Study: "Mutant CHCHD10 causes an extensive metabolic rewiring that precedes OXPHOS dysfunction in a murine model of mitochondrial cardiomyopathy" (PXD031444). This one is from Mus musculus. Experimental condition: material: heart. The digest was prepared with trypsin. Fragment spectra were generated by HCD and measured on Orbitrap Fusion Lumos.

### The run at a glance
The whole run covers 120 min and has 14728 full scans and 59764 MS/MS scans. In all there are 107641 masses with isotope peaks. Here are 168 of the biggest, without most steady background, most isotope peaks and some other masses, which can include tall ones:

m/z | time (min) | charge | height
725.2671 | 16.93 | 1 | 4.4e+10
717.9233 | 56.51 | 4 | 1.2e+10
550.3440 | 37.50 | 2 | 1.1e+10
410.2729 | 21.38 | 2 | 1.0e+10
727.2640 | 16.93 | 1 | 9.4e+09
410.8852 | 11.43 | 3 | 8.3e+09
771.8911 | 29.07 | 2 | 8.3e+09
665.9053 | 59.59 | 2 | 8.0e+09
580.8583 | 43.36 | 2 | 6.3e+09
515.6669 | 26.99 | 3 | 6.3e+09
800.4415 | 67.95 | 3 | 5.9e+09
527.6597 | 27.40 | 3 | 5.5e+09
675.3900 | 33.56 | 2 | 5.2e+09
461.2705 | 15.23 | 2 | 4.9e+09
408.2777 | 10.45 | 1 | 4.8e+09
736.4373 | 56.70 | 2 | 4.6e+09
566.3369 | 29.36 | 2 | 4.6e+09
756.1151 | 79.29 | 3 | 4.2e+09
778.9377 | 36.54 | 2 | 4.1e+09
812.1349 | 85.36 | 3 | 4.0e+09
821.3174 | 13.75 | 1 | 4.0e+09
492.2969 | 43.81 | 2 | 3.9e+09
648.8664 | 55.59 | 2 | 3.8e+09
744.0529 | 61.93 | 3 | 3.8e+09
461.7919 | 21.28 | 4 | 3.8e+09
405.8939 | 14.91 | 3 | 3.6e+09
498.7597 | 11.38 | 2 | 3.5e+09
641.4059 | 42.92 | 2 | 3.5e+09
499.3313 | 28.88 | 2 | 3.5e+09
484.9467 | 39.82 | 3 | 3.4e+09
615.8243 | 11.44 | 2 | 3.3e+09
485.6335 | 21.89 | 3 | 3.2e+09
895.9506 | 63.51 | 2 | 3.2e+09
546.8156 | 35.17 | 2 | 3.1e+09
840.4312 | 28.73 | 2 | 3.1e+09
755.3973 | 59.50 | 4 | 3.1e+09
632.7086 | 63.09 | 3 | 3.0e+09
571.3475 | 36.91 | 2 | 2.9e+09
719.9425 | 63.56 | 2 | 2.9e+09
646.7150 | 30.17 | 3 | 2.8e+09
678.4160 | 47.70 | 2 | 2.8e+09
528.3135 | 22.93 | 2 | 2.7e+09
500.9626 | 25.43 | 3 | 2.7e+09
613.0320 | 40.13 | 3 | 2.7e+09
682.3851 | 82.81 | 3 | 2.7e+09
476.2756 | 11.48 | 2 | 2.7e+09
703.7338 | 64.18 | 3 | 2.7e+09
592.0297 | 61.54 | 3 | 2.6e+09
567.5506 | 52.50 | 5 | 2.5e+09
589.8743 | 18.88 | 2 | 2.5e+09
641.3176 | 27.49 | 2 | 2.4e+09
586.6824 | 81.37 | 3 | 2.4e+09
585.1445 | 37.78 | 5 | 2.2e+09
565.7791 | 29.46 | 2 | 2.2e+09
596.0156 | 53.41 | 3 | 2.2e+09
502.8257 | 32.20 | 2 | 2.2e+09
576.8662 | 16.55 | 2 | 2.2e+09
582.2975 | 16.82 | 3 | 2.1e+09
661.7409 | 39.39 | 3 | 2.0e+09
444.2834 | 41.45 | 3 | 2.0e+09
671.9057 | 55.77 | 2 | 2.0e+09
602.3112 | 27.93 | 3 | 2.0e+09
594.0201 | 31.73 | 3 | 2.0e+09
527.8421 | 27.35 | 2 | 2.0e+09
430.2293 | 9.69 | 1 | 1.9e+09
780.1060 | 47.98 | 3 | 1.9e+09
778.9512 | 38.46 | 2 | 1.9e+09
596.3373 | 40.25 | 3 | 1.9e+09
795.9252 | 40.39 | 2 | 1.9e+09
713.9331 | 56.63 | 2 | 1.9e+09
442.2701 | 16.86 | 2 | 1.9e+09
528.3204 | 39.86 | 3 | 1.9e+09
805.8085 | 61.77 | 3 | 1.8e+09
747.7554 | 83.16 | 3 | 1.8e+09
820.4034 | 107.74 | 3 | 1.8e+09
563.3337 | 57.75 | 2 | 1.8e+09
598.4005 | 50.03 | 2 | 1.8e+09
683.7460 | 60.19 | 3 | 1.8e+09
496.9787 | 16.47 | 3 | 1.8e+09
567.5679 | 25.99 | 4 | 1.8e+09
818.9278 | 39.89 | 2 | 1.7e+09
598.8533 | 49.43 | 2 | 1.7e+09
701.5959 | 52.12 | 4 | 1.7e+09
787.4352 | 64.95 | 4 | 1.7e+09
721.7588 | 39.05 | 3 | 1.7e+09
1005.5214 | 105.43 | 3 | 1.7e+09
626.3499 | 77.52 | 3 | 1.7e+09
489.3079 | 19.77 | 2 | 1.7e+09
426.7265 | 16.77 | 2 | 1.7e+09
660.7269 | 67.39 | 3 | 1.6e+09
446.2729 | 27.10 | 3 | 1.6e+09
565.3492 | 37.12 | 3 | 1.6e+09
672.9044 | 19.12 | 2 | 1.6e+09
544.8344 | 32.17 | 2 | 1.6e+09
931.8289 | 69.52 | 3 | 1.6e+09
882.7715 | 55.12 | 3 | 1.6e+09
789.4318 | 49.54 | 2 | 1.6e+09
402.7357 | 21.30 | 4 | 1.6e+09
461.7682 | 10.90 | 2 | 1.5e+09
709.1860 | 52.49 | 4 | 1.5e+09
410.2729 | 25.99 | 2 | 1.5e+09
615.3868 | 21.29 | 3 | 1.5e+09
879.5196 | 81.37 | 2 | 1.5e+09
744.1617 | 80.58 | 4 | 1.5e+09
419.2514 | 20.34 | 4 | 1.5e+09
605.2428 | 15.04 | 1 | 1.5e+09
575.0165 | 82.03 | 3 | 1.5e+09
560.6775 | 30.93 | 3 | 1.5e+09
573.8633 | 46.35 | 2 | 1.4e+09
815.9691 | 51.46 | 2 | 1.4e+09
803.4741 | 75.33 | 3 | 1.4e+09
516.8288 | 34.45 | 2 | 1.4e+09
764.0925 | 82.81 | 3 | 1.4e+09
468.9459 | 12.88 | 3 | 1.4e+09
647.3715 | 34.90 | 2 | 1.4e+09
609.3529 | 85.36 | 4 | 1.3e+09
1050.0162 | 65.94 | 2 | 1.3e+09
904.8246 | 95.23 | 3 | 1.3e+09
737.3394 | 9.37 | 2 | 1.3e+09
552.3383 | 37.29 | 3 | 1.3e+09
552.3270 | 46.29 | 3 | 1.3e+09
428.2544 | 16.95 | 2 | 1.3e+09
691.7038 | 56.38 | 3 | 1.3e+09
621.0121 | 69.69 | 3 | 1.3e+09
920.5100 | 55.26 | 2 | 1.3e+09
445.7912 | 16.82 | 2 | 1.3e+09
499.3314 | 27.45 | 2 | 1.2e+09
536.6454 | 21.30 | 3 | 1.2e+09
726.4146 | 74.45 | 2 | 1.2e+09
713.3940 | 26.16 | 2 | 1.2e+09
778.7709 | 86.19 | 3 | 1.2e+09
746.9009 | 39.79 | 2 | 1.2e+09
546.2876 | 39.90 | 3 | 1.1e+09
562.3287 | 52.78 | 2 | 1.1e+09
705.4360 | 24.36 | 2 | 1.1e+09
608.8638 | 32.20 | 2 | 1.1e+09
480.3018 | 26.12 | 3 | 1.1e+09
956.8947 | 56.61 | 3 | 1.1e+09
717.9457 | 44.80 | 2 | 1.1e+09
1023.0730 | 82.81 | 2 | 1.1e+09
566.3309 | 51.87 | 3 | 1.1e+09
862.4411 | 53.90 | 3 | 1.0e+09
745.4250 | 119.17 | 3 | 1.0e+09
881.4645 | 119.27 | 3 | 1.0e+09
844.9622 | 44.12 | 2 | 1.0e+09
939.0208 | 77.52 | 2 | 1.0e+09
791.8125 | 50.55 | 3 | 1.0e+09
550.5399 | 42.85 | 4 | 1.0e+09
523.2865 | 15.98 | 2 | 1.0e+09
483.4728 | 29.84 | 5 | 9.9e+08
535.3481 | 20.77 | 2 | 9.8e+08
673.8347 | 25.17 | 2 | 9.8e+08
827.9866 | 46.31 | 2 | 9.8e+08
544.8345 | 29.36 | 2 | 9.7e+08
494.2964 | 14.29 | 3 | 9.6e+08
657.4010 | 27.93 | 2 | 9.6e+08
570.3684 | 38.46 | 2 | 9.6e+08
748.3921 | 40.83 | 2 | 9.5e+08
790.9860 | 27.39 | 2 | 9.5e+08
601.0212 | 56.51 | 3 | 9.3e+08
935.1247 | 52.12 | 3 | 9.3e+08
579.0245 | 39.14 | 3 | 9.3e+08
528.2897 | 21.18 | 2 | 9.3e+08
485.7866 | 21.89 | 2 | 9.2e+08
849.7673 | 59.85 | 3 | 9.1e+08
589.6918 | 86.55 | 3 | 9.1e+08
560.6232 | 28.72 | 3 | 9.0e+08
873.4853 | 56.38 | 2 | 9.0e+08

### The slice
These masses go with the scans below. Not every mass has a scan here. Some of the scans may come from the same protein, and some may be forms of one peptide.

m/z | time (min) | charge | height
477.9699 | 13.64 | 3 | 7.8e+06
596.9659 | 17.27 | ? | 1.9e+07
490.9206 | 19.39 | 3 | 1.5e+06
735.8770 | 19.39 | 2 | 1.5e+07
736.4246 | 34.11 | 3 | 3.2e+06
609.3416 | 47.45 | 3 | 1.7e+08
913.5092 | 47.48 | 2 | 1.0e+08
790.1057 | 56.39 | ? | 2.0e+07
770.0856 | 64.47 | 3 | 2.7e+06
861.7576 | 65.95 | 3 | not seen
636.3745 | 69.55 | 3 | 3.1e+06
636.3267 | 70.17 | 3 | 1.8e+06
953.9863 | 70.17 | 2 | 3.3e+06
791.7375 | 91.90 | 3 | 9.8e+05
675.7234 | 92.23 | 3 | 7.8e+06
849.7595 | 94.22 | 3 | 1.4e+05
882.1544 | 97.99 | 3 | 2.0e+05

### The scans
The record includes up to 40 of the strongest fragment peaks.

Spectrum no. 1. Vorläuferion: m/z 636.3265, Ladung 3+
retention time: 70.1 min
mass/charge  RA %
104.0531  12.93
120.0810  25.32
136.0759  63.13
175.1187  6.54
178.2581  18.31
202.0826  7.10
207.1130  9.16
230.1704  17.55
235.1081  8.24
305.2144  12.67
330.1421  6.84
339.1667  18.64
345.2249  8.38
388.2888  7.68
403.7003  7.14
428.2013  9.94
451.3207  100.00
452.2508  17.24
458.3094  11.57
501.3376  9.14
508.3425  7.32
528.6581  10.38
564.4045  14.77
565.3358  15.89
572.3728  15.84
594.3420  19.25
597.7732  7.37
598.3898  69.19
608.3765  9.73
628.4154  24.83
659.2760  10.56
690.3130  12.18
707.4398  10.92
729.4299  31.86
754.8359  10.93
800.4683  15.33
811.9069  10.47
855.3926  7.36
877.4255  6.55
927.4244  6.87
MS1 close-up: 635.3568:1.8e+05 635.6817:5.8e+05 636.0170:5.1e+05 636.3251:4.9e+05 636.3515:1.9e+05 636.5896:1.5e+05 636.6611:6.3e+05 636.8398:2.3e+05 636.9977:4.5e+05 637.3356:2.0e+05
Peptide candidates:
  NSQSGNALTAYAMFK(tmtpro) | confident, 99%
Peaks accounted for: 104.0531 = imm M, 120.0810 = imm F, 136.0759 = imm Y, 202.0826 = b2, 207.1130 = internal AY-CO, 235.1081 = internal AY, 305.2144 = intact tag, 330.1421 = b3, 451.3207 = y1, 598.3898 = y2, 659.2760 = b7, 729.4299 = y3, 800.4683 = y4, 855.3926 = b9-H2O, 927.4244 = b10-NH3

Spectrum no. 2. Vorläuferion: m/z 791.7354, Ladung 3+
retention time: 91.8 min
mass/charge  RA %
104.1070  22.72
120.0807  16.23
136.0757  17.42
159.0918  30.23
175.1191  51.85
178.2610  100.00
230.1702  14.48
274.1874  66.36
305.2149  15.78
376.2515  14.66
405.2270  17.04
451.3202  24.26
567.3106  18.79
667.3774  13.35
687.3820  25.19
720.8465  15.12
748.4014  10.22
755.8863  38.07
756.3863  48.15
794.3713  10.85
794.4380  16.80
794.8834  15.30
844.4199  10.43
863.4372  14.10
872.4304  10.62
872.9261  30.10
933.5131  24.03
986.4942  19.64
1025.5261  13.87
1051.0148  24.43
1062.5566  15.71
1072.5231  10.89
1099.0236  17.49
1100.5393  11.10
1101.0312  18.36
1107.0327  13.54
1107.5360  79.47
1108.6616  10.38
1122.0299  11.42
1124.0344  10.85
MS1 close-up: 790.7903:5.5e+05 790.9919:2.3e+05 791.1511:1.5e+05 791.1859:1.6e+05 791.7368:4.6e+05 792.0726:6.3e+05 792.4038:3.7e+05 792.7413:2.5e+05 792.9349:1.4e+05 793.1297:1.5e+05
Peptide candidates:
  (tmtpro)-AWWDRYEEFVGLNEVR | confident, 99%
Peaks accounted for: 120.0807 = imm F, 136.0757 = imm Y, 159.0918 = imm W, 175.1191 = y1, 274.1874 = y2, 305.2149 = intact tag, 376.2515 = b1, 687.3820 = y6, 720.8465 = b8++, 755.8863 = y12++, 756.3863 = y12++ isotope, 863.4372 = b4, 872.4304 = b11++, 933.5131 = y8, 1062.5566 = y9

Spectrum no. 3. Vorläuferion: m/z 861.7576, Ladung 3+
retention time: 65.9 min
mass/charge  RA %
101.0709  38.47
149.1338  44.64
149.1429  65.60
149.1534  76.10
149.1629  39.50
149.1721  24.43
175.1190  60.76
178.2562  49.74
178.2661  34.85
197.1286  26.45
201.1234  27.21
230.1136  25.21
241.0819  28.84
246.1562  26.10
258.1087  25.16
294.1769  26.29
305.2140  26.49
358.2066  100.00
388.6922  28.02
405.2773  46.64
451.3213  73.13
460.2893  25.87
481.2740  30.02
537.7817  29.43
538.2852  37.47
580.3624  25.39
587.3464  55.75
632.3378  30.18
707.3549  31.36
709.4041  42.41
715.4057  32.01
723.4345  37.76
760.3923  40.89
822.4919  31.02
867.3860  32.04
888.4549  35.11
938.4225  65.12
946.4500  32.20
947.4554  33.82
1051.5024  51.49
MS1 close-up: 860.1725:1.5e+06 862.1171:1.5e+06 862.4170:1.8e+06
Peptide candidates:
  (tmtpro)-DTGEC(cam)AIC(cam)LEELQQGDTIAR | fairly confident, 90%
Peaks accounted for: 101.0709 = imm Q, 175.1190 = y1, 246.1562 = y2, 305.2140 = intact tag, 460.2893 = y4, 632.3378 = y6, 707.3549 = b4, 760.3923 = y7, 867.3860 = b5, 888.4549 = y8, 938.4225 = b6, 1051.5024 = b7

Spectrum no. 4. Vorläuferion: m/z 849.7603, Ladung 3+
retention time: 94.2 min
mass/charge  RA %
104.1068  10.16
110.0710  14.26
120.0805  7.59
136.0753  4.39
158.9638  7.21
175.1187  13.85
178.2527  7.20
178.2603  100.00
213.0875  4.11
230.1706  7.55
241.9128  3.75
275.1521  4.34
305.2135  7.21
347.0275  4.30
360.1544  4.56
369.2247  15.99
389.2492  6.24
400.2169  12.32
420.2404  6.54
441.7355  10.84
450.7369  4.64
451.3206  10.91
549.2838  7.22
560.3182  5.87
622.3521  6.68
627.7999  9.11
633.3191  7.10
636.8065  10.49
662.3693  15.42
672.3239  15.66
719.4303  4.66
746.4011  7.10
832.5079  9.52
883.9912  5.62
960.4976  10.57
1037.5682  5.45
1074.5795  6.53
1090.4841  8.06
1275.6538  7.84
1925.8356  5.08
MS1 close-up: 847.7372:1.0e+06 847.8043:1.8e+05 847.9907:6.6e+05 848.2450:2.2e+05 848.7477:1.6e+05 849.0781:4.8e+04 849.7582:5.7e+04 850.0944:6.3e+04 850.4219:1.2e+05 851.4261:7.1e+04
Peptide candidates:
  (tmtpro)-DELHTEQDAMLVDIEDLTR | confident, 99%
Peaks accounted for: 110.0710 = imm H, 175.1187 = y1, 305.2135 = intact tag, 389.2492 = y3, 400.2169 = b4++, 420.2404 = b1, 441.7355 = b5-H2O++, 450.7369 = b5++, 549.2838 = b2, 627.7999 = b8-H2O++, 633.3191 = y5, 636.8065 = b8++, 662.3693 = b3, 672.3239 = b9++, 746.4011 = y6, 960.4976 = y8, 1275.6538 = y11

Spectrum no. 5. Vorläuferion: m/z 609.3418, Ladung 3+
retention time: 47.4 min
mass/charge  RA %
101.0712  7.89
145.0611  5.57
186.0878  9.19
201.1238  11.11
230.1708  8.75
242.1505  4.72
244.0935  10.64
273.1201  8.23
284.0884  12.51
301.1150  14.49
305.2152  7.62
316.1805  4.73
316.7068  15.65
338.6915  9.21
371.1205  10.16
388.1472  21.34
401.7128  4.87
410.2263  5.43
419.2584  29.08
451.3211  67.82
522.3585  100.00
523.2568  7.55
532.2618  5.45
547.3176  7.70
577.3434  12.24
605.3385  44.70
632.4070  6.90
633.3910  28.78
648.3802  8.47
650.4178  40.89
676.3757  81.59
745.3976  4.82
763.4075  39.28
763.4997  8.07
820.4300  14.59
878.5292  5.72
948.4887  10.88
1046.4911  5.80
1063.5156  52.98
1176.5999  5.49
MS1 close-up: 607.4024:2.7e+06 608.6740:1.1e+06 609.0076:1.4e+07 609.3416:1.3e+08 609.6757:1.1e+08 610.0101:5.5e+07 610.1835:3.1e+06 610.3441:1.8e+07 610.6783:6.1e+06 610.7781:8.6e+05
Peptide candidates:
  (tmtpro)-NWASGQDLQAK(tmtpro) | confident, 99%
Peaks accounted for: 101.0712 = imm Q, 145.0611 = internal SG, 186.0878 = internal GQ, 242.1505 = internal LQ, 244.0935 = internal QD, 273.1201 = internal SGQ, 301.1150 = internal GQD, 305.2152 = intact tag, 388.1472 = internal SGQD, 419.2584 = b1, 451.3211 = y1, 522.3585 = y2, 577.3434 = a2, 605.3385 = b2, 632.4070 = y3-H2O, 633.3910 = y3-NH3, 648.3802 = a3, 650.4178 = y3, 676.3757 = b3, 745.3976 = b4-H2O, 763.4075 = b4, 763.4997 = y4, 820.4300 = b5, 878.5292 = y5, 948.4887 = b6, 1046.4911 = b7-NH3, 1063.5156 = b7, 1176.5999 = b8

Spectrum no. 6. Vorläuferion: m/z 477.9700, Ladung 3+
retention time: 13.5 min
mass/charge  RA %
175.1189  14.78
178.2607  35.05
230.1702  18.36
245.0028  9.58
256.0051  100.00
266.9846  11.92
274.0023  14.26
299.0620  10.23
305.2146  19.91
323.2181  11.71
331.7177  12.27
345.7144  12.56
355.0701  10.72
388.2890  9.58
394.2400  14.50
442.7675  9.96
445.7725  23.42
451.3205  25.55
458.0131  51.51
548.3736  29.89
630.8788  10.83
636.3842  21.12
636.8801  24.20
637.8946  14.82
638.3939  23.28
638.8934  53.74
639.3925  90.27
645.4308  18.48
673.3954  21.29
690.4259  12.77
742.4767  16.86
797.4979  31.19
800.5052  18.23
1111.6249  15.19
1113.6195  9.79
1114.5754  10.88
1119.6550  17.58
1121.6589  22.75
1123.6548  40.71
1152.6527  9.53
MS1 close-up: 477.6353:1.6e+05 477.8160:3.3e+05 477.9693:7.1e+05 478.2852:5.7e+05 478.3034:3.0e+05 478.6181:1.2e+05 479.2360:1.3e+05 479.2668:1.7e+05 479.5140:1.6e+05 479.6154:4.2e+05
Peptide candidates:
  (tmtpro)-RTQPPPK(tmtpro) | fairly confident, 95%
Peaks accounted for: 305.2146 = intact tag, 323.2181 = y3++, 345.7144 = b3++, 394.2400 = b4++, 442.7675 = b5++, 451.3205 = y1, 548.3736 = y2, 645.4308 = y3, 673.3954 = b3-NH3, 690.4259 = b3, 742.4767 = y4

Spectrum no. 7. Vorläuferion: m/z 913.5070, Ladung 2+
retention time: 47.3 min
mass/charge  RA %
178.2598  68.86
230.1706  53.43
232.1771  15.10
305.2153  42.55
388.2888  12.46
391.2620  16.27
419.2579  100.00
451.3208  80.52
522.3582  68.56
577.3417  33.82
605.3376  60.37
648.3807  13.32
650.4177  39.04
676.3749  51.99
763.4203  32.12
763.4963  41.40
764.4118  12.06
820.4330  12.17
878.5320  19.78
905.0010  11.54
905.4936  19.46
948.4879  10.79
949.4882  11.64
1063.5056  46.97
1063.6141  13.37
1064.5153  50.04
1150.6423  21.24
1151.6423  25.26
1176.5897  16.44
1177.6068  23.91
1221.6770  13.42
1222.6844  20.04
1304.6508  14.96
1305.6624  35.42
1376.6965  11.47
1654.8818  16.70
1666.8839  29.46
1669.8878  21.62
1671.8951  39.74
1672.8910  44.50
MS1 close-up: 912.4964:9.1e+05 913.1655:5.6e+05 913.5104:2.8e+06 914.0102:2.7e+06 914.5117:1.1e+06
The same neutral mass as scan 5, at another charge and at about the same time. The peaks in common include scan 5's b6, b7, b8, y1, y2, y3, y4 and y5.
Peptide candidates:
  (tmtpro)-NWASGQDLQAK(tmtpro) | confident, 99%
Peaks accounted for: 305.2153 = intact tag, 391.2620 = a1, 419.2579 = b1, 451.3208 = y1, 522.3582 = y2, 577.3417 = a2, 605.3376 = b2, 648.3807 = a3, 650.4177 = y3, 676.3749 = b3, 763.4963 = y4, 820.4330 = b5, 878.5320 = y5, 905.0010 = parent-NH3++, 948.4879 = b6, 949.4882 = b6 isotope, 1063.5056 = b7, 1063.6141 = y7, 1064.5153 = b7 isotope, 1150.6423 = y8, 1151.6423 = y8 isotope, 1176.5897 = b8, 1221.6770 = y9, 1222.6844 = y9 isotope, 1304.6508 = b9

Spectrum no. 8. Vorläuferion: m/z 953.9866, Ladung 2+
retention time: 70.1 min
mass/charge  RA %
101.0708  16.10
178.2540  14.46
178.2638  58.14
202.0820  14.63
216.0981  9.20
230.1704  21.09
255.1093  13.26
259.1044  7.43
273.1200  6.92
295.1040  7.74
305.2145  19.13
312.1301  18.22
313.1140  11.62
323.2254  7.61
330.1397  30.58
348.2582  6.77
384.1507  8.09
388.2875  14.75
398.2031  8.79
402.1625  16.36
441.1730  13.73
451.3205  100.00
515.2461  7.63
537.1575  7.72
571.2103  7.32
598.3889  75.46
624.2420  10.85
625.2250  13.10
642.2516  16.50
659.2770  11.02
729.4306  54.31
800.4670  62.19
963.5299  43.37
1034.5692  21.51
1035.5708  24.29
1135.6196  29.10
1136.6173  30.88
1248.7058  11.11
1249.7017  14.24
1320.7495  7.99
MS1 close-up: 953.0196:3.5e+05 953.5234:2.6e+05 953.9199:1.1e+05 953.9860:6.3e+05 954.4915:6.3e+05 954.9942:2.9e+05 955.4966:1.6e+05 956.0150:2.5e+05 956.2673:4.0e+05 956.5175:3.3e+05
The same neutral mass as scan 1, in a different charge state and at about the same time. The peaks in common include that scan's b2, b3, b7, y1, y2, y3 and y4.
Peptide candidates:
  NSQSGNALTAYAMFK(tmtpro) | confident, 99%
Peaks accounted for: 101.0708 = imm Q, 202.0820 = b2, 216.0981 = internal SQ, 255.1093 = internal QSG-H2O, 259.1044 = internal SGN, 273.1200 = internal QSG, 305.2145 = intact tag, 312.1301 = b3-H2O, 313.1140 = b3-NH3, 330.1397 = b3, 451.3205 = y1, 571.2103 = b6-NH3, 598.3889 = y2, 642.2516 = b7-NH3, 659.2770 = b7, 729.4306 = y3, 800.4670 = y4, 963.5299 = y5, 1034.5692 = y6, 1035.5708 = y6 isotope, 1135.6196 = y7, 1136.6173 = y7 isotope, 1248.7058 = y8, 1249.7017 = y8 isotope

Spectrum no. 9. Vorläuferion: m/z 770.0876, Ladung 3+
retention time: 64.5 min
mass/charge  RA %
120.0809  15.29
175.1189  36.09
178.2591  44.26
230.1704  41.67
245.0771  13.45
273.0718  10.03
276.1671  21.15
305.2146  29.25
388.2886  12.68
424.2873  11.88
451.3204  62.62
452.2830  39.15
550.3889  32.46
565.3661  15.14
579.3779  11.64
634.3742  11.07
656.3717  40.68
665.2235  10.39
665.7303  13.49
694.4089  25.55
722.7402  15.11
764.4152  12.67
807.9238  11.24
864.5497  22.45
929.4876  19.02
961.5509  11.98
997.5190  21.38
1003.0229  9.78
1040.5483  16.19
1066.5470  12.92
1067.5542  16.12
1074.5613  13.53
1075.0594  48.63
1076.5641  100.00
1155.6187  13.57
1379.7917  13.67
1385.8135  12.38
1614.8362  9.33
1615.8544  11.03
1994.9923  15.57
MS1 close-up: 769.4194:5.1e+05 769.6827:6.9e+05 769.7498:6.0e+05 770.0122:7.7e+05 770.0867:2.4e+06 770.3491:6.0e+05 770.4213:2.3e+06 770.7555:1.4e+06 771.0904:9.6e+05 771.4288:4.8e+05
Peptide candidates:
  (tmtpro)-FLESTDSFNNELK(tmtpro)R | fairly confident, 90%
Peaks accounted for: 120.0809 = imm F, 175.1189 = y1, 305.2146 = intact tag, 424.2873 = a1, 452.2830 = b1, 565.3661 = b2, 656.3717 = y8++, 694.4089 = b3, 764.4152 = y10++, 807.9238 = y11++, 997.5190 = b6, 1066.5470 = b7-H2O, 1067.5542 = b7-H2O isotope, 1614.8362 = y11

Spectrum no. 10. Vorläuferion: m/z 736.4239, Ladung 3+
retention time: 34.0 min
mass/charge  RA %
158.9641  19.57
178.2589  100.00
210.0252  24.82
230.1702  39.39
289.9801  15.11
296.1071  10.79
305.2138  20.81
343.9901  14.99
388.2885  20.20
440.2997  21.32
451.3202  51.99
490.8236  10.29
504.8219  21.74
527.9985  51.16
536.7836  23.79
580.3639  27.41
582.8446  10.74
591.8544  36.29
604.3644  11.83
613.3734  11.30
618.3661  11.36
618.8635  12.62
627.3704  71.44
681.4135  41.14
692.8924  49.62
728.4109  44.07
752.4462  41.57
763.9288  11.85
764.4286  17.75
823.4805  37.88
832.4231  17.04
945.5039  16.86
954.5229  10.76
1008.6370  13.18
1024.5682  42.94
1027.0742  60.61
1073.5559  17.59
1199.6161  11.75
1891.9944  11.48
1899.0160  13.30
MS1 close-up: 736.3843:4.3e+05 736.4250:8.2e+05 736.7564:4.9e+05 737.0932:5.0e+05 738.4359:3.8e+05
Peptide candidates:
  (tmtpro)-K(tmtpro)AAESSAMAATEK(tmtpro) | confident, 99%
Peaks accounted for: 305.2138 = intact tag, 440.2997 = b3++, 451.3202 = y1, 504.8219 = b4++, 580.3639 = y2, 582.8446 = b6-H2O++, 591.8544 = b6++, 618.3661 = b7-H2O++, 618.8635 = b7-NH3++, 627.3704 = b7++, 681.4135 = y3, 692.8924 = b8++, 728.4109 = b9++, 752.4462 = y4, 763.9288 = b10++, 764.4286 = b10++ isotope, 823.4805 = y5, 954.5229 = y6, 1008.6370 = b4, 1199.6161 = y9

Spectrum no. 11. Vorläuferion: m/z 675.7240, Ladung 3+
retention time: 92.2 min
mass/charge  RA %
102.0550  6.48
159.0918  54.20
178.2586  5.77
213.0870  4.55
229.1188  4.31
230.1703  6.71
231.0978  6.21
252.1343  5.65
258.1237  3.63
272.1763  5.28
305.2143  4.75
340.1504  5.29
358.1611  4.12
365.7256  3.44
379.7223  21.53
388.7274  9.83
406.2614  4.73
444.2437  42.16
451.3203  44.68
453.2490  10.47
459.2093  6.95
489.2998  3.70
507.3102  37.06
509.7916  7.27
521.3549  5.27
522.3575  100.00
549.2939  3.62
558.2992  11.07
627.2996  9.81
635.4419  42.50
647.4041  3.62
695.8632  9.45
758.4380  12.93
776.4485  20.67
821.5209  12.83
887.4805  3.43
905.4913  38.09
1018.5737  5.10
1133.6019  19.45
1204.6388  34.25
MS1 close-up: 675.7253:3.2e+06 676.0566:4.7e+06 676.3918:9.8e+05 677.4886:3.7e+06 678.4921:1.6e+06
Peptide candidates:
  (tmtpro)-TTPATELDAWLAK(tmtpro) | confident, 99%
Peaks accounted for: 102.0550 = imm E, 159.0918 = imm W, 213.0870 = internal TE-H2O, 229.1188 = internal LD, 231.0978 = internal TE, 258.1237 = internal AW, 305.2143 = intact tag, 340.1504 = internal ELD-H2O, 358.1611 = internal ELD, 406.2614 = b1, 451.3203 = y1, 459.2093 = internal TELD, 489.2998 = b2-H2O, 507.3102 = b2, 522.3575 = y2, 627.2996 = internal PATELD, 635.4419 = y3, 758.4380 = b5-H2O, 776.4485 = b5, 821.5209 = y4, 887.4805 = b6-H2O, 905.4913 = b6, 1018.5737 = b7, 1133.6019 = b8, 1204.6388 = b9

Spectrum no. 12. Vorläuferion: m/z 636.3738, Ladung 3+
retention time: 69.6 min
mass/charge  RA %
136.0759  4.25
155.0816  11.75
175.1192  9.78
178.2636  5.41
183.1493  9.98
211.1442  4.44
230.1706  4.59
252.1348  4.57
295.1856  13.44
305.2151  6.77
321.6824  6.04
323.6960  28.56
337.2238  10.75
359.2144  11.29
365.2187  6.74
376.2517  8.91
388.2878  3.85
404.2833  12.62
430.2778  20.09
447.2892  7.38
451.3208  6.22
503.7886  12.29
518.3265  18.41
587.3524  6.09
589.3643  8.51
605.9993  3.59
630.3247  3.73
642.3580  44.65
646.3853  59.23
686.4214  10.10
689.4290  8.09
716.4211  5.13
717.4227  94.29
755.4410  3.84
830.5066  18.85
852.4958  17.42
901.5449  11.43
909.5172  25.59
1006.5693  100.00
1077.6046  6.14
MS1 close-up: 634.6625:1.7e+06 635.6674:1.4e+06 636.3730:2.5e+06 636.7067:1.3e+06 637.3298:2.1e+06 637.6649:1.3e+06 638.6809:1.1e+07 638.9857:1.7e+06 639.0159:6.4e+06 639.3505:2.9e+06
Peptide candidates:
  (tmtpro)-AAAAGALAPGPLPDLAAR | confident, 99%
Peaks accounted for: 155.0816 = internal PG, 175.1192 = y1, 183.1493 = internal PL-CO, 211.1442 = internal PL, 252.1348 = internal PGP, 305.2151 = intact tag, 321.6824 = y6++, 365.2187 = internal PGPL, 376.2517 = b1, 430.2778 = y4, 447.2892 = b2, 503.7886 = y10++, 518.3265 = b3, 589.3643 = b4, 642.3580 = y6, 646.3853 = b5, 689.4290 = a6, 717.4227 = b6, 755.4410 = y7, 830.5066 = b7, 852.4958 = y8, 901.5449 = b8, 909.5172 = y9, 1006.5693 = y10, 1077.6046 = y11

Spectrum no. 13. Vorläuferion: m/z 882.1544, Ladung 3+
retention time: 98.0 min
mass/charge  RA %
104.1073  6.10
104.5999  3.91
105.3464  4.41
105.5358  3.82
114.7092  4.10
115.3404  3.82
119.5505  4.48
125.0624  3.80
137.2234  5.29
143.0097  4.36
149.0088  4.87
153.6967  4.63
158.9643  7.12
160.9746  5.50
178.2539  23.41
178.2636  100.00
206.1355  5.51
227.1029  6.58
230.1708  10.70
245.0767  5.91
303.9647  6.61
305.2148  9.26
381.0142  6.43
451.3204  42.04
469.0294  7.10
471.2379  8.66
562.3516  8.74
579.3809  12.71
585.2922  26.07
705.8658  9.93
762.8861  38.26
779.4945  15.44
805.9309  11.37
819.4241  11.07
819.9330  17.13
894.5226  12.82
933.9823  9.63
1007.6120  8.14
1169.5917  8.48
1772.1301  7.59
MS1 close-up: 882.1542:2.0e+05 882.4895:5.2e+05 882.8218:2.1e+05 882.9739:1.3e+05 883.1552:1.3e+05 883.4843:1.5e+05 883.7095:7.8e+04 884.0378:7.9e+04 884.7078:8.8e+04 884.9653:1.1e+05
Peptide candidates:
  (tmtpro)-SYRDDIDLQNLIDSLQK(tmtpro) | confident, 99%
Peaks accounted for: 305.2148 = intact tag, 451.3204 = y1, 471.2379 = b5++, 562.3516 = y2-NH3, 579.3809 = y2, 585.2922 = b7++, 705.8658 = b9++, 762.8861 = b10++, 779.4945 = y4, 819.4241 = b11++, 819.9330 = b11++ isotope, 894.5226 = y5, 1007.6120 = y6, 1169.5917 = b7

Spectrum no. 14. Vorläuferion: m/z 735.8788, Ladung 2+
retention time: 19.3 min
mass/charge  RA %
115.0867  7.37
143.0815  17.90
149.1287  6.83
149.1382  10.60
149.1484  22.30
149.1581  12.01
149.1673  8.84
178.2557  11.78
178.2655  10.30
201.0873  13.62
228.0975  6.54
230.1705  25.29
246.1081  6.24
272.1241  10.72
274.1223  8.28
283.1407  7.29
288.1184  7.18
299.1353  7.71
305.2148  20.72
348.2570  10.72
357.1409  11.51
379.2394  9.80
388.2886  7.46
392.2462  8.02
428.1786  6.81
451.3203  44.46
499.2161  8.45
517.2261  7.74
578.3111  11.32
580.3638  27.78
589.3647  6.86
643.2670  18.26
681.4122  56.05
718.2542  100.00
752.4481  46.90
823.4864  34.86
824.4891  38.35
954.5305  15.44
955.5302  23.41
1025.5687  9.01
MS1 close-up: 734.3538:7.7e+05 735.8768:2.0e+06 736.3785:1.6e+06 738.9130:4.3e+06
Against scan 10, the neutral mass is about 736.51 Da lighter. Shared peaks include scan 10's y1, y2, y3, y4, y5 and y6. Shifted by that mass: that scan's b4 to 272.1241 (b3 here).
Peptide candidates:
  AAESSAMAATEK(tmtpro) | confident, 99%
Peaks accounted for: 115.0867 = a2, 143.0815 = b2, 201.0873 = internal AE, 228.0975 = internal SSA-H2O, 246.1081 = internal SSA, 272.1241 = b3, 274.1223 = internal AMA, 288.1184 = internal AES, 305.2148 = intact tag, 428.1786 = b5-H2O, 451.3203 = y1, 499.2161 = b6-H2O, 517.2261 = b6, 580.3638 = y2, 681.4122 = y3, 752.4481 = y4, 823.4864 = y5, 954.5305 = y6, 1025.5687 = y7

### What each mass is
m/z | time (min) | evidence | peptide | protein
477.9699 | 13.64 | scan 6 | (tmtpro)-RTQPPPK(tmtpro) | Ndufa7
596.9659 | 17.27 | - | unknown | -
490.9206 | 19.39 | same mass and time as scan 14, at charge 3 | AAESSAMAATEK(tmtpro) | Ndufa7
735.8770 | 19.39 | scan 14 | AAESSAMAATEK(tmtpro) | Ndufa7
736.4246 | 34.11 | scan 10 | (tmtpro)-K(tmtpro)AAESSAMAATEK(tmtpro) | Ndufa7
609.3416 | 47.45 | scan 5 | (tmtpro)-NWASGQDLQAK(tmtpro) | Ndufa7
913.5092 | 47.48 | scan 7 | (tmtpro)-NWASGQDLQAK(tmtpro) | Ndufa7
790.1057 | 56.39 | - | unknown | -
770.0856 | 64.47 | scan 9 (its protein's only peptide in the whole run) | (tmtpro)-FLESTDSFNNELK(tmtpro)R | Smarce1 (rests on one peptide)
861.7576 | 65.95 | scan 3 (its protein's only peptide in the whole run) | (tmtpro)-DTGEC(cam)AIC(cam)LEELQQGDTIAR | Znrf2 (rests on one peptide)
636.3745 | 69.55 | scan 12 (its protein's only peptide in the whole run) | (tmtpro)-AAAAGALAPGPLPDLAAR | Uap1l1 (rests on one peptide)
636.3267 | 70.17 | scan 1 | NSQSGNALTAYAMFK(tmtpro) | Fam210a
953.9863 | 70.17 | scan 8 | NSQSGNALTAYAMFK(tmtpro) | Fam210a
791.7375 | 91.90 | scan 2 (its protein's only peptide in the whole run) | (tmtpro)-AWWDRYEEFVGLNEVR | Ccdc51 (rests on one peptide)
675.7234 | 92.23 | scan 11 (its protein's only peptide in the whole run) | (tmtpro)-TTPATELDAWLAK(tmtpro) | Bles03 (rests on one peptide)
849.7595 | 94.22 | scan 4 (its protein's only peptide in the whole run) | (tmtpro)-DELHTEQDAMLVDIEDLTR | Iqcj-Schip1 (or a close relative) (rests on one peptide)
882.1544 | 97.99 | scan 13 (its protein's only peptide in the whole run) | (tmtpro)-SYRDDIDLQNLIDSLQK(tmtpro) | Tspan14 (rests on one peptide)

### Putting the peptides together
- Scans 5, 6, 7, 10 and 14: 4 peptides of NADH dehydrogenase [ubiquinone] 1 alpha subcomplex subunit 7 (Ndufa7, Q9Z1P6). These scans cover residues 13-23, 34-40 and 80-92 of its 113 residues.